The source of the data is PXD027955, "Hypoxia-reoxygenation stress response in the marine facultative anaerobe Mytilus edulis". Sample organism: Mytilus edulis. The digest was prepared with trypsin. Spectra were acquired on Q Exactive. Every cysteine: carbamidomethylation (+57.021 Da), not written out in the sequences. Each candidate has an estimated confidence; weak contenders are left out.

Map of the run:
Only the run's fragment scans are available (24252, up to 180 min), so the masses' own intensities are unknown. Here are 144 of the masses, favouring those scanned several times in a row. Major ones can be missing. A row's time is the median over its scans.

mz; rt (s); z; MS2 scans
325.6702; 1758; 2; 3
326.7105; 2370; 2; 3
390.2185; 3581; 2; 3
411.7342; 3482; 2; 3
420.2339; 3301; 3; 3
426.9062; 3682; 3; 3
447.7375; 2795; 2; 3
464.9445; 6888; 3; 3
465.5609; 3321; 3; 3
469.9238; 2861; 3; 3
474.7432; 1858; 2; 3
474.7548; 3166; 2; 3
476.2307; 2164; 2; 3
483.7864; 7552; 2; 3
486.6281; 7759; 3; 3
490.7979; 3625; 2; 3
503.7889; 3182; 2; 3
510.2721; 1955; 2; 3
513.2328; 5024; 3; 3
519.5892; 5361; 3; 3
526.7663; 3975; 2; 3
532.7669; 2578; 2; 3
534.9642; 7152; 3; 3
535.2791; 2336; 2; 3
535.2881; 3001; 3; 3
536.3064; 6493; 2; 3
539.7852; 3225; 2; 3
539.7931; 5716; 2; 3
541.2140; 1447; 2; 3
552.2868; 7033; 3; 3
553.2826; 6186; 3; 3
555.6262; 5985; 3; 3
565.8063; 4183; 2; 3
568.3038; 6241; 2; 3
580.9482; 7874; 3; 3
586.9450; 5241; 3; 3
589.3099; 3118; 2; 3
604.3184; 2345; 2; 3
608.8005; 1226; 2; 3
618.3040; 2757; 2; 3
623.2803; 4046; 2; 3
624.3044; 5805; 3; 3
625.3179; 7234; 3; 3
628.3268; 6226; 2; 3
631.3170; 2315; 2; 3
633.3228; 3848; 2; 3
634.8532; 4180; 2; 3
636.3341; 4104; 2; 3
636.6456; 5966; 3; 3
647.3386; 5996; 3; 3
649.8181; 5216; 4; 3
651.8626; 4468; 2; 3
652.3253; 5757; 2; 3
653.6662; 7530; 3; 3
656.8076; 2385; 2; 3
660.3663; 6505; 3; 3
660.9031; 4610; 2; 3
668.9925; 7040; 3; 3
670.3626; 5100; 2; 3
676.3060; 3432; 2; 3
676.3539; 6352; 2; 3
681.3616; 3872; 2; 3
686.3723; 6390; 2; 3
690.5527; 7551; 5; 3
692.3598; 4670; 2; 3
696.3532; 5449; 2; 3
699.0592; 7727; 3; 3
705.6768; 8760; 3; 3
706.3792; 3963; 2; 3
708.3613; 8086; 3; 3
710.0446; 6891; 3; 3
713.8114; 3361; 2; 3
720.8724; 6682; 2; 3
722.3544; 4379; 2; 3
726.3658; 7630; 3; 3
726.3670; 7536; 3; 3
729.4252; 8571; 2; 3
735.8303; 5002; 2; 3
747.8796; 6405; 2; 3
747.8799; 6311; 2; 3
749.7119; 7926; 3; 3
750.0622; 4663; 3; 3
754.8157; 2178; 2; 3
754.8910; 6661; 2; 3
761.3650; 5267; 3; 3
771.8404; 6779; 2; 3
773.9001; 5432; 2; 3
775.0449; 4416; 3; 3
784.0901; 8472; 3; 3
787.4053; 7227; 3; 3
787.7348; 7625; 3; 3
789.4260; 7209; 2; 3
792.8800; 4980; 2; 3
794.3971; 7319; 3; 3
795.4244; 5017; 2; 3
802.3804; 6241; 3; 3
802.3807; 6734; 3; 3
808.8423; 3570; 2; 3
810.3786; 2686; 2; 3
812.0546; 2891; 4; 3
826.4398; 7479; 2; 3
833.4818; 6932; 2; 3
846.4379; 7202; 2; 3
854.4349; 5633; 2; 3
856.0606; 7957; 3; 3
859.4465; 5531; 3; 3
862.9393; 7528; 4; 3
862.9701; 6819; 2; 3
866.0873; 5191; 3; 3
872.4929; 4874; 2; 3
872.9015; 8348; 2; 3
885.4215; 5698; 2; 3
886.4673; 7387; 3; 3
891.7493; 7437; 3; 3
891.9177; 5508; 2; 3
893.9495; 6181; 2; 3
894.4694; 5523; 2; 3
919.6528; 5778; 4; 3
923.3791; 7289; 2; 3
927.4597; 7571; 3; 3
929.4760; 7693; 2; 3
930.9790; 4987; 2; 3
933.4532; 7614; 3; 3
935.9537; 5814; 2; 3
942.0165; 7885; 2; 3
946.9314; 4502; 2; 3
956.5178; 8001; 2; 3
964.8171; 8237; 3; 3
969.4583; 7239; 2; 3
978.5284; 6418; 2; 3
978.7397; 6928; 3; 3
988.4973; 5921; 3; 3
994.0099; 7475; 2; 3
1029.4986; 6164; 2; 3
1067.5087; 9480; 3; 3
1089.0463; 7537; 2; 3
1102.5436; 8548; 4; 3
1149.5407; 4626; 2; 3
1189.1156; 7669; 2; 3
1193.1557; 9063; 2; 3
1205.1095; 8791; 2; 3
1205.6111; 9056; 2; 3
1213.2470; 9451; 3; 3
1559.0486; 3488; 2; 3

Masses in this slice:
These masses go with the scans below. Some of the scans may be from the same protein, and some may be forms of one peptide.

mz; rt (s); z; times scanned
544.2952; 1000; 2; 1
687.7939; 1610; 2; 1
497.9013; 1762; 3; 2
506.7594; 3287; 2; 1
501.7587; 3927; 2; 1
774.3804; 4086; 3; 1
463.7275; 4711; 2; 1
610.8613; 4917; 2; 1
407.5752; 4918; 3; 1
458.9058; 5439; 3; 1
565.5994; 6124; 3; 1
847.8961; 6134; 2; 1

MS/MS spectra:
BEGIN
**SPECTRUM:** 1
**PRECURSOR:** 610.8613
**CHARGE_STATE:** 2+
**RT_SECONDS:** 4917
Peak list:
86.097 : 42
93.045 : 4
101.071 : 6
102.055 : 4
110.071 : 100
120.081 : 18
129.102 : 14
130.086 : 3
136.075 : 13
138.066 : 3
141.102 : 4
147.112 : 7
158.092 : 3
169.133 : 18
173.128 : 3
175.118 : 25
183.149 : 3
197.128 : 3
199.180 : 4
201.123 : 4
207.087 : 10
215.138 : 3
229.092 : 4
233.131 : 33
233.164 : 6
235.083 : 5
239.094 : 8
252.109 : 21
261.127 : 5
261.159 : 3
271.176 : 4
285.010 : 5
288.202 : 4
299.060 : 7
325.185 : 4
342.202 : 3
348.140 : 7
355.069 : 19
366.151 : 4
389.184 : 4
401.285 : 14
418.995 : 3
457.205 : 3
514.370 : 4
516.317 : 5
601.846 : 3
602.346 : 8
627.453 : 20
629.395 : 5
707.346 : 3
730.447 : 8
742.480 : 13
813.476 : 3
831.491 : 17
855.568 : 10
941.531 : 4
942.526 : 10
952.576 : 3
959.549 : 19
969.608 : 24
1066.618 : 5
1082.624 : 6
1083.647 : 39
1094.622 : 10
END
Fragment annotation: 175.118 -> y(1) +R; 288.202 -> y(2) +I; 401.285 -> y(3) +L; 514.370 -> y(4) +I; 627.453 -> y(5) +L; 742.480 -> y(6) +D; 855.568 -> y(7) +I; 969.608 -> y(8) +N; 1083.647 -> y(9) +N; 252.109 -> b(2) +HN; 366.151 -> b(3) +N; 707.346 -> b(6) +IDL; 158.092 -> y(1)-NH3; 271.176 -> y(2)-NH3; 952.576 -> y(8)-NH3; 1066.618 -> y(9)-NH3; 235.083 -> b(2)-NH3; 348.140 -> b(3)-H2O; 602.346 -> parent-NH3^2+; 229.092 -> internal-NN; 342.202 -> internal-IDL; 457.205 -> internal-NNID; 86.097 -> imm L/I; 110.071 -> imm H
Peptide: HNNIDLILIR 99%

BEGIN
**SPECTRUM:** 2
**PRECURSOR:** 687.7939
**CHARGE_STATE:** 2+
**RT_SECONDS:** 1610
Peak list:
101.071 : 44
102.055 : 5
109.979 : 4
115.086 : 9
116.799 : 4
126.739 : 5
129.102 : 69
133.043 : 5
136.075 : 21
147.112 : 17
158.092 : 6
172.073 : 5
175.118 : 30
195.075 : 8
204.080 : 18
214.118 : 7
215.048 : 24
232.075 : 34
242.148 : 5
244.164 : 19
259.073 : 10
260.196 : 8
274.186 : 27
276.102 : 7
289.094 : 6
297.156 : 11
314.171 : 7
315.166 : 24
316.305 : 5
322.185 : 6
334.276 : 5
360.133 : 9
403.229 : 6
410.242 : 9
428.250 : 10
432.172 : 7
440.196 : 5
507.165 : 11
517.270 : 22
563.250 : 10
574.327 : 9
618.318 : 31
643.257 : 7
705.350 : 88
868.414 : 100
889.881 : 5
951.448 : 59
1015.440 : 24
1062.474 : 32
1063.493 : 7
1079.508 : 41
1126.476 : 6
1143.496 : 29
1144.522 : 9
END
Fragment annotation: 175.118 -> y(1) +R; 274.186 -> y(2) +V; 403.229 -> y(3) +E; 517.270 -> y(4) +N; 618.318 -> y(5) +T; 705.350 -> y(6) +S; 868.414 -> y(7) +Y; 1015.440 -> y(8) +M[+15.9949]; 1143.496 -> y(9) +Q; 232.075 -> b(2) +AC; 360.133 -> b(3) +Q; 507.165 -> b(4) +M[+15.9949]; 158.092 -> y(1)-NH3; 951.448 -> y(8)-CH4SO; 1079.508 -> y(9)-CH4SO; 1126.476 -> y(9)-NH3; 563.250 -> y(9)-H2O^2+; 204.080 -> a(2); 276.102 -> internal-QM[+15.9949]; 289.094 -> internal-CQ; 432.172 -> internal-STNE; 101.071 -> imm Q; 102.055 -> imm E; 133.043 -> imm C(cam); 136.075 -> imm Y
Peptide: ACQM[+15.9949]YSTNEVR 99%

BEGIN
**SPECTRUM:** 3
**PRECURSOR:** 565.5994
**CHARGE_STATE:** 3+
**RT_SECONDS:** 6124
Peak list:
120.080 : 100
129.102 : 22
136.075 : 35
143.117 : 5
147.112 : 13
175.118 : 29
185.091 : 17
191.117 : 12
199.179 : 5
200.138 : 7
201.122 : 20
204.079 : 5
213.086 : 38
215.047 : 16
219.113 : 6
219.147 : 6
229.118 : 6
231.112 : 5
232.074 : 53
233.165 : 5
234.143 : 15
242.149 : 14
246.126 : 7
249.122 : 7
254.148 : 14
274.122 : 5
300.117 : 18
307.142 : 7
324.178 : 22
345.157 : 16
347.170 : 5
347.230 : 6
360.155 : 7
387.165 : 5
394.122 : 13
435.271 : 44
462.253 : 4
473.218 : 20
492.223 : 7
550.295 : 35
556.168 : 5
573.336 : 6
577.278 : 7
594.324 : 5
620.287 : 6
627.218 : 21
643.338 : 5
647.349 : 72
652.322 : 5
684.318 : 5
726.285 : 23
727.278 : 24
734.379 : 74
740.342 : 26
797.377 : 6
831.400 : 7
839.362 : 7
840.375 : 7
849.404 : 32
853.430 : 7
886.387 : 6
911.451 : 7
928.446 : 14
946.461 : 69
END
Fragment annotation: 175.118 -> y(1) +R; 435.271 -> y(3) +FI; 550.295 -> y(4) +D; 647.349 -> y(5) +P; 324.178 -> y(5)^2+; 734.379 -> y(6) +S; 849.404 -> y(7) +D; 946.461 -> y(8) +P; 232.074 -> b(2) +AC; 345.157 -> b(3) +I; 473.218 -> b(4) +Q; 620.287 -> b(5) +F; 831.400 -> y(7)-H2O; 928.446 -> y(8)-H2O; 204.079 -> a(2); 185.091 -> internal-SP; 213.086 -> internal-PD; 242.149 -> internal-IQ; 246.126 -> internal-CI-CO; 274.122 -> internal-CI; 300.117 -> internal-PDS; 360.155 -> internal-PDF; 120.080 -> imm F
Peptide: ACIQFEPDSPDFIR 99%
Probable co-eluting peptide: DNGMHAVIIYDDLSK, charge 3, m/z 564.28; its peaks: 147.112 -> y(1); 234.143 -> y(2); 347.230 -> y(3); 462.253 -> y(4); 577.278 -> y(5); 740.342 -> y(6); 853.430 -> y(7)

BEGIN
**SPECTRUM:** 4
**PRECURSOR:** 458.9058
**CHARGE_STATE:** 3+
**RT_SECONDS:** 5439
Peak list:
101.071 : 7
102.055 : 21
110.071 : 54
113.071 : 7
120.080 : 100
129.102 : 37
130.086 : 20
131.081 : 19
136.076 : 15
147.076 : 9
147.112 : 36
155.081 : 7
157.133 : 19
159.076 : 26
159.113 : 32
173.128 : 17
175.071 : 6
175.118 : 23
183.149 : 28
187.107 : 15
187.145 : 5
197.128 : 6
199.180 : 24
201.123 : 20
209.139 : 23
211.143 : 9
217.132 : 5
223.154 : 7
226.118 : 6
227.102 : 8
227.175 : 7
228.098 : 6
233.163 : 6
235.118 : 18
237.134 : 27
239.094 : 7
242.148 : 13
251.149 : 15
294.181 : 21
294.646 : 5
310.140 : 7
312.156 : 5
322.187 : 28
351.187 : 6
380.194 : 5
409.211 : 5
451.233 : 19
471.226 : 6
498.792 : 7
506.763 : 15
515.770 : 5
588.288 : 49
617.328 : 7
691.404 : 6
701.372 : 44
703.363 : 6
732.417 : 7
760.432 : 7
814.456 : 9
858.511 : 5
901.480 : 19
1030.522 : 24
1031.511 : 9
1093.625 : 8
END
Fragment annotation: 175.118 -> y(1) +R; 322.187 -> y(2) +F; 451.233 -> y(3) +E; 226.118 -> y(3)^2+; 588.288 -> y(4) +H; 294.646 -> y(4)^2+; 701.372 -> y(5) +L; 351.187 -> y(5)^2+; 814.456 -> y(6) +I; 901.480 -> y(7) +S; 1030.522 -> y(8) +E; 515.770 -> y(8)^2+; 159.076 -> b(2) +TG; 506.763 -> y(8)-H2O^2+; 228.098 -> b(3)-H2O; 131.081 -> a(2); 159.113 -> internal-SV-CO; 173.128 -> internal-SI-CO; 187.107 -> internal-SV; 199.180 -> internal-IL-CO; 201.123 -> internal-SI; 223.154 -> internal-LH-CO; 227.175 -> internal-IL; 251.149 -> internal-LH; 380.194 -> internal-LHE; 102.055 -> imm E; 110.071 -> imm H; 120.080 -> imm F
Peptide: TGSVESILHEFR 99%

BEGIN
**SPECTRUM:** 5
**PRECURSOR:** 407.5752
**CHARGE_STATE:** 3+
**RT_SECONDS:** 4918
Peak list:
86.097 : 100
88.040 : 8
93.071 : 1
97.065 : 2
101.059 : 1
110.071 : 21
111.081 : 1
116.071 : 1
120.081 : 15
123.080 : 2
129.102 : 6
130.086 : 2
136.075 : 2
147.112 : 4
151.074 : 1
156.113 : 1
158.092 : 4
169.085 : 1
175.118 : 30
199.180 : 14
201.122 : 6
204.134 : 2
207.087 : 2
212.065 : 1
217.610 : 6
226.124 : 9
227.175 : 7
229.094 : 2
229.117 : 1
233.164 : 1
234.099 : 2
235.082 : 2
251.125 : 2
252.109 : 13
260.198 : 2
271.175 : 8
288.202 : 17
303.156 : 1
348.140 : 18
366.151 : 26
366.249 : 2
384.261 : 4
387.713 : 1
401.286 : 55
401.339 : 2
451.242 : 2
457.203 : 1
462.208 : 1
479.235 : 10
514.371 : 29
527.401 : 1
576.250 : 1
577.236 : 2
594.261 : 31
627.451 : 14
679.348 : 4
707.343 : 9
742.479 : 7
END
Same neutral mass as scan 1, in a different charge state and at about the same time. Shared peaks include that scan's b(3), b(6), y(1), y(2), y(3), y(4), y(5) and y(6).
Fragment annotation: 175.118 -> y(1) +R; 288.202 -> y(2) +I; 401.286 -> y(3) +L; 514.371 -> y(4) +I; 627.451 -> y(5) +L; 742.479 -> y(6) +D; 252.109 -> b(2) +HN; 366.151 -> b(3) +N; 479.235 -> b(4) +I; 594.261 -> b(5) +D; 707.343 -> b(6) +L; 158.092 -> y(1)-NH3; 271.175 -> y(2)-NH3; 384.261 -> y(3)-NH3; 234.099 -> b(2)-H2O; 235.082 -> b(2)-NH3; 348.140 -> b(3)-H2O; 462.208 -> b(4)-NH3; 576.250 -> b(5)-H2O; 577.236 -> b(5)-NH3; 451.242 -> a(4); 679.348 -> a(6); 199.180 -> internal-LI-CO; 201.122 -> internal-ID-CO; 227.175 -> internal-LI; 229.094 -> internal-NN; 229.117 -> internal-ID; 457.203 -> internal-NNID; 86.097 -> imm L/I; 88.040 -> imm D; 110.071 -> imm H
Peptide: HNNIDLILIR 99%

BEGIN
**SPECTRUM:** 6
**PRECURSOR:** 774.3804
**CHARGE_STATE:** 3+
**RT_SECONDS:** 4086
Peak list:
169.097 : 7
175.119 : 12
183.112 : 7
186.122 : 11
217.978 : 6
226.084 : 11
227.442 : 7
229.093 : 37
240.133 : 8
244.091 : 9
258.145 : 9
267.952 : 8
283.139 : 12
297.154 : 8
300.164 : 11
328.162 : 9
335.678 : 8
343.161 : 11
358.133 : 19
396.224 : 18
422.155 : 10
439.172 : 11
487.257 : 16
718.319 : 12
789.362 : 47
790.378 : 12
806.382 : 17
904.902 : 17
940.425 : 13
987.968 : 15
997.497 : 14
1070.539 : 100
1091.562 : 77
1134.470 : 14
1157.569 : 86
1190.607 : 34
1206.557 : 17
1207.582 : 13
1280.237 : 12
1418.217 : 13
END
Fragment annotation: 175.119 -> y(1) +R; 487.257 -> y(4) +PTN; 718.319 -> y(6) +CA; 789.362 -> y(7) +A; 1070.539 -> y(10) +PAL; 1157.569 -> y(11) +S; 940.425 -> y(18)^2+; 229.093 -> b(3) +GGN; 328.162 -> b(4) +V; 987.968 -> y(19)-H2O^2+; 300.164 -> a(4); 169.097 -> internal-PA; 244.091 -> internal-EN
Peptide: GGNVLAVDENGHSPALACAPTNR selected as M+1 90%

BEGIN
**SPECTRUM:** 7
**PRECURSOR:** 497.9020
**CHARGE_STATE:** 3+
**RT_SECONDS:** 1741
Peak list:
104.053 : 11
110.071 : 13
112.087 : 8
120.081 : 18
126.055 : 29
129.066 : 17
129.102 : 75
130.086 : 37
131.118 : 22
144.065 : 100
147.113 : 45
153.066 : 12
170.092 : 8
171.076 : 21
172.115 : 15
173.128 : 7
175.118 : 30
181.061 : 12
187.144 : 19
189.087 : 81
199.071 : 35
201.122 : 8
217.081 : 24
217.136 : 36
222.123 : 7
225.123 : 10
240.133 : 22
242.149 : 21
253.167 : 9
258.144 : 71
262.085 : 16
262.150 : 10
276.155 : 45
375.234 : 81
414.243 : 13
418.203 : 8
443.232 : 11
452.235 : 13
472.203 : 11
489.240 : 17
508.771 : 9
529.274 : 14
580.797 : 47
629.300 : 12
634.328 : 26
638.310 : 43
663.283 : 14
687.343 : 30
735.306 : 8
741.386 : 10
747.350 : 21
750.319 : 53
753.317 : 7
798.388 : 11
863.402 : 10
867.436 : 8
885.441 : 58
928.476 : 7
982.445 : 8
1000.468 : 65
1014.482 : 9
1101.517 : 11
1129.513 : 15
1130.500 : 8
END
Fragment annotation: 147.113 -> y(1) +K; 276.155 -> y(2) +E; 747.350 -> y(7); 508.771 -> y(9)^2+ +LR; 580.797 -> y(11)^2+ +GS; 638.310 -> y(12)^2+ +D; 217.081 -> b(2) +DT; 1014.482 -> b(10); 1101.517 -> b(11) +S; 129.102 -> y(1)-H2O; 130.086 -> y(1)-NH3; 258.144 -> y(2)-H2O; 885.441 -> y(8)-H2O; 629.300 -> y(12)-H2O^2+; 199.071 -> b(2)-H2O; 189.087 -> a(2); 414.243 -> internal-GSLR; 472.203 -> internal-PATSD; 112.087 -> imm R-NH3
Peptide: DTDGSLRPATSDEK 99%

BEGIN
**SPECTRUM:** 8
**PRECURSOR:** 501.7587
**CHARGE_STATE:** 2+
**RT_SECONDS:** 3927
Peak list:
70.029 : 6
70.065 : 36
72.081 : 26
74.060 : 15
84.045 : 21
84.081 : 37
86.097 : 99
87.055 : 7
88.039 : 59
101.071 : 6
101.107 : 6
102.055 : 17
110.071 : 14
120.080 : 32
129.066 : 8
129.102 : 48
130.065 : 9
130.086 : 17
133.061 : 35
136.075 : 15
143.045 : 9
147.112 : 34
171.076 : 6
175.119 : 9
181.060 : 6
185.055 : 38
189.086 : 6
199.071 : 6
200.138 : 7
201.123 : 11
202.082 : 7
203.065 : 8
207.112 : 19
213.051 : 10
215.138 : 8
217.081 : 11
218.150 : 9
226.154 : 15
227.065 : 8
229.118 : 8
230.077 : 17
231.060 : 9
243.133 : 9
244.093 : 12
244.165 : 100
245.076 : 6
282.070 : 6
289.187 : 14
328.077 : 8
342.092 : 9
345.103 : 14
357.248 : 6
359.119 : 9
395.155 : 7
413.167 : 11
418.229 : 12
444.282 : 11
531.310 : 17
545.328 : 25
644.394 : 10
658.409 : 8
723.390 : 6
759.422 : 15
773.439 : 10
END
Fragment annotation: 147.112 -> y(1) +K; 244.165 -> y(2) +P; 357.248 -> y(3) +L; 444.282 -> y(4) +S; 545.328 -> y(5) +T; 658.409 -> y(6) +L; 773.439 -> y(7) +D; 230.077 -> b(2) +DN; 345.103 -> b(3) +D; 129.102 -> y(1)-H2O; 130.086 -> y(1)-NH3; 226.154 -> y(2)-H2O; 213.051 -> b(2)-NH3; 328.077 -> b(3)-NH3; 88.039 -> a(1); 202.082 -> a(2); 171.076 -> internal-TS-H2O; 189.086 -> internal-TS; 201.123 -> internal-SL; 215.138 -> internal-LT; 229.118 -> internal-DL; 70.065 -> imm P; 74.060 -> imm T; 84.081 -> imm K-NH3; 86.097 -> imm L/I; 87.055 -> imm N; 101.107 -> imm K
Peptide: DNDLTSLPK 99%

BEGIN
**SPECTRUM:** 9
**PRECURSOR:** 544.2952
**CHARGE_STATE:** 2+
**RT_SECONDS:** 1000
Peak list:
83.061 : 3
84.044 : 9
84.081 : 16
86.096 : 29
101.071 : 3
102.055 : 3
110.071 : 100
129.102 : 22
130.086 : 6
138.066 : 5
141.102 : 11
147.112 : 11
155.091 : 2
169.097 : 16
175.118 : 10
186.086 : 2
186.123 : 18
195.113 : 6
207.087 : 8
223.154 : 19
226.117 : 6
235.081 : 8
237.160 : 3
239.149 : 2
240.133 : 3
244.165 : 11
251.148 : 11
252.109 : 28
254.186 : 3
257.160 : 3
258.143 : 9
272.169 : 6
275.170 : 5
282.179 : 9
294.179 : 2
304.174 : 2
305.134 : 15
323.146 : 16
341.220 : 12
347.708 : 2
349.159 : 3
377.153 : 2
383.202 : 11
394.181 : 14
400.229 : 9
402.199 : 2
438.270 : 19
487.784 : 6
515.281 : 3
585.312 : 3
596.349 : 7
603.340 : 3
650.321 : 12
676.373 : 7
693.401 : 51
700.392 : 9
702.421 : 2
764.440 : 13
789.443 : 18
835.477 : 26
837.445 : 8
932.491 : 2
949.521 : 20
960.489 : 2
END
Fragment annotation: 175.118 -> y(1) +R; 400.229 -> y(3) +PQ; 596.349 -> y(5) +PV; 693.401 -> y(6) +P; 764.440 -> y(7) +A; 835.477 -> y(8) +A; 949.521 -> y(9) +N; 252.109 -> b(2) +HN; 323.146 -> b(3) +A; 394.181 -> b(4) +A; 383.202 -> y(3)-NH3; 676.373 -> y(6)-NH3; 932.491 -> y(9)-NH3; 235.081 -> b(2)-NH3; 305.134 -> b(3)-H2O; 377.153 -> b(4)-NH3; 141.102 -> internal-AP-CO; 169.097 -> internal-AP; 186.086 -> internal-NA; 195.113 -> internal-PP; 226.117 -> internal-PQ; 240.133 -> internal-AAP; 294.179 -> internal-PPV; 84.044 -> imm Q-NH3; 101.071 -> imm Q; 110.071 -> imm H
Peptide: HNAAPPVPQR selected as M+1 90%

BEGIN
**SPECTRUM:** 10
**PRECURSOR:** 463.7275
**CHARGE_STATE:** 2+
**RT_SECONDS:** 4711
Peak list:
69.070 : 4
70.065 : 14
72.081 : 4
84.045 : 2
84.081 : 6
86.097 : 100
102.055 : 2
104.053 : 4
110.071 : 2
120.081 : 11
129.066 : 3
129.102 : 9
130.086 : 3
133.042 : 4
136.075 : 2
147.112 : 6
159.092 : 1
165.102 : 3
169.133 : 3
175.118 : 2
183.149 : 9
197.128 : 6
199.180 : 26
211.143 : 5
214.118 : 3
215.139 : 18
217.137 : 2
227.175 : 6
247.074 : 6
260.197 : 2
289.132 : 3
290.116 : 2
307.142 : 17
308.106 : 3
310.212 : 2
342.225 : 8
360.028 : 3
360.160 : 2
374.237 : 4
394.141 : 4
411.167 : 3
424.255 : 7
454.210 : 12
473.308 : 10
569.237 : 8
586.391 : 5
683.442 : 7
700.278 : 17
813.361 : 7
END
Fragment annotation: 147.112 -> y(1) +K; 307.142 -> y(2) +C; 454.210 -> y(3) +F; 569.237 -> y(4) +D; 700.278 -> y(5) +M; 813.361 -> y(6) +L; 227.175 -> b(2) +IL; 129.102 -> y(1)-H2O; 130.086 -> y(1)-NH3; 289.132 -> y(2)-H2O; 290.116 -> y(2)-NH3; 199.180 -> a(2); 247.074 -> internal-MD; 308.106 -> internal-FC; 360.160 -> internal-LMD; 394.141 -> internal-MDF; 84.081 -> imm K-NH3; 86.097 -> imm L/I; 104.053 -> imm M; 120.081 -> imm F; 133.042 -> imm C(cam)
Peptide: ILMDFCK 99%

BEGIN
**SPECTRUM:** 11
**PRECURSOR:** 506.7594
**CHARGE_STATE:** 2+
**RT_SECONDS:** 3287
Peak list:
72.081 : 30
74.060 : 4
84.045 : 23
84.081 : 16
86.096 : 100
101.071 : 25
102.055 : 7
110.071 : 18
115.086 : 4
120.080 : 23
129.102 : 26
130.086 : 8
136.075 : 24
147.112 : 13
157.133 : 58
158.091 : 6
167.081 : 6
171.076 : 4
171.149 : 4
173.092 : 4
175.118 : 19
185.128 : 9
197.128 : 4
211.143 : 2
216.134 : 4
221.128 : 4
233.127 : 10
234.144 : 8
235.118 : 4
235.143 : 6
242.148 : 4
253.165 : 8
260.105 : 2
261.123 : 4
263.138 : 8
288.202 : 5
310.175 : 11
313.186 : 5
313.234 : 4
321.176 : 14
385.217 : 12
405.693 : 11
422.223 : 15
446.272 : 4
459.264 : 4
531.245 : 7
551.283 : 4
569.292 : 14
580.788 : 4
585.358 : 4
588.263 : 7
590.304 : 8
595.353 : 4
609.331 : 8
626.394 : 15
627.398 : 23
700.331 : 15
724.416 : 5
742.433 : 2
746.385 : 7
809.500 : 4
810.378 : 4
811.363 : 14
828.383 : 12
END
Fragment annotation: 147.112 -> y(1) +K; 234.144 -> y(2) +S; 321.176 -> y(3) +S; 422.223 -> y(4) +T; 569.292 -> y(5) +F; 700.331 -> y(6) +M; 828.383 -> y(7) +Q; 185.128 -> b(2) +AI; 313.186 -> b(3) +Q; 129.102 -> y(1)-H2O; 130.086 -> y(1)-NH3; 216.134 -> y(2)-H2O; 551.283 -> y(5)-H2O; 810.378 -> y(7)-H2O; 811.363 -> y(7)-NH3; 405.693 -> y(7)-H2O^2+; 157.133 -> a(2); 242.148 -> internal-IQ; 260.105 -> internal-QM; 74.060 -> imm T; 84.045 -> imm Q-NH3; 84.081 -> imm K-NH3; 86.096 -> imm L/I; 101.071 -> imm Q; 120.080 -> imm F
Peptide: AIQMFTSSK 99%

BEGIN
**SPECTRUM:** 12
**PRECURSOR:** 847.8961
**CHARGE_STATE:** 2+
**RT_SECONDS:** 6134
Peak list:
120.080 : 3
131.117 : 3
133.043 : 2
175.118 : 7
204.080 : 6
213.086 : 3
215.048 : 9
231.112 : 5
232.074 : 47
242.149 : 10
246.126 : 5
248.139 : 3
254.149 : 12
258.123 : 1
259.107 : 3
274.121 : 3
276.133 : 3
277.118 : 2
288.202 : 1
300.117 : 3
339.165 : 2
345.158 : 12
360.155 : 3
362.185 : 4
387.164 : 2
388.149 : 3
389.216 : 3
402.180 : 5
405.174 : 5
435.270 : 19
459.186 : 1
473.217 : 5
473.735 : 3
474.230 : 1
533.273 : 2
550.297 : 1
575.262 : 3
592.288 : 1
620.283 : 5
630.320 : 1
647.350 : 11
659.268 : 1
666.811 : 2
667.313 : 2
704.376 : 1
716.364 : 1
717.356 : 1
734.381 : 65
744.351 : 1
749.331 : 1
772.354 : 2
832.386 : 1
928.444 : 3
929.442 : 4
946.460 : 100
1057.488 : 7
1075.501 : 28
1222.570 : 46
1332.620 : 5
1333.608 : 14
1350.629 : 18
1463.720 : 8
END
The same neutral mass as scan 3, at another charge and at about the same time. The peaks in common include that scan's b(4), b(5), y(1), y(3), y(4), y(5), y(6) and y(8).
Fragment annotation: 175.118 -> y(1) +R; 288.202 -> y(2) +I; 435.270 -> y(3) +F; 550.297 -> y(4) +D; 647.350 -> y(5) +P; 734.381 -> y(6) +S; 946.460 -> y(8) +PD; 473.735 -> y(8)^2+; 1075.501 -> y(9) +E; 1222.570 -> y(10) +F; 1350.629 -> y(11) +Q; 1463.720 -> y(12) +I; 232.074 -> b(2) +AC; 345.158 -> b(3) +I; 473.217 -> b(4) +Q; 620.283 -> b(5) +F; 749.331 -> b(6) +E; 533.273 -> y(4)-NH3; 630.320 -> y(5)-NH3; 716.364 -> y(6)-H2O; 717.356 -> y(6)-NH3; 832.386 -> y(7)-NH3; 928.444 -> y(8)-H2O; 929.442 -> y(8)-NH3; 1057.488 -> y(9)-H2O; 1332.620 -> y(11)-H2O; 1333.608 -> y(11)-NH3; 666.811 -> y(11)-H2O^2+; 204.080 -> a(2); 592.288 -> a(5); 213.086 -> internal-PD; 242.149 -> internal-IQ; 246.126 -> internal-CI-CO; 248.139 -> internal-QF-CO; 259.107 -> internal-FE-H2O; 274.121 -> internal-CI; 276.133 -> internal-QF; 277.118 -> internal-FE; 300.117 -> internal-PDS; 360.155 -> internal-PDF; 387.164 -> internal-QFE-H2O; 389.216 -> internal-IQF; 402.180 -> internal-CIQ; 405.174 -> internal-QFE; 659.268 -> internal-PDSPDF; 120.080 -> imm F; 133.043 -> imm C(cam); 667.313 -> y(11)-H2O^2+ isotope
Peptide: ACIQFEPDSPDFIR 99%

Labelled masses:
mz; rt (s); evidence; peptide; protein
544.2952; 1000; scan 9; HNAAPPVPQR selected as M+1; Insulin-like peptide receptor,Discoidin domain-containing receptor 2 (A0A8S3TYT1)
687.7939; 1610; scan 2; ACQM[+15.9949]YSTNEVR; MRPS22 (A0A8S3U5S4)
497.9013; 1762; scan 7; DTDGSLRPATSDEK; MRPS22 (A0A8S3U5S4)
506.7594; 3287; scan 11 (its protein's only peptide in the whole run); AIQMFTSSK; CALCR (A0A8S3SFC9) (rests on one peptide)
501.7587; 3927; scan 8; DNDLTSLPK; Ras suppressor protein 1 (A0A8S3TLR4)
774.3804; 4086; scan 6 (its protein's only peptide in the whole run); GGNVLAVDENGHSPALACAPTNR selected as M+1; ANKRD28 (A0A8S3V2N4) (rests on one peptide)
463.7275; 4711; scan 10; ILMDFCK; MRPS22 (A0A8S3U5S4)
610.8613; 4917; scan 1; HNNIDLILIR; Isocitrate dehydrogenase [NAD] subunit, mitochondrial (A0A8S3RXX1)
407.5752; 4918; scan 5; HNNIDLILIR; Isocitrate dehydrogenase [NAD] subunit, mitochondrial (A0A8S3RXX1)
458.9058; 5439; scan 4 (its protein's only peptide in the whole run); TGSVESILHEFR; PCSK1 (A0A8S3PSE8) (rests on one peptide)
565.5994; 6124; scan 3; ACIQFEPDSPDFIR; MRPS22 (A0A8S3U5S4)
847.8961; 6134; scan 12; ACIQFEPDSPDFIR; MRPS22 (A0A8S3U5S4)

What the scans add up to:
- Scans 2, 3, 7, 10 and 12: 4 peptides of MRPS22 (MEDL_51162, A0A8S3U5S4). These scans cover residues 96-109, 112-122, 151-164 and 283-289 of its 321 residues.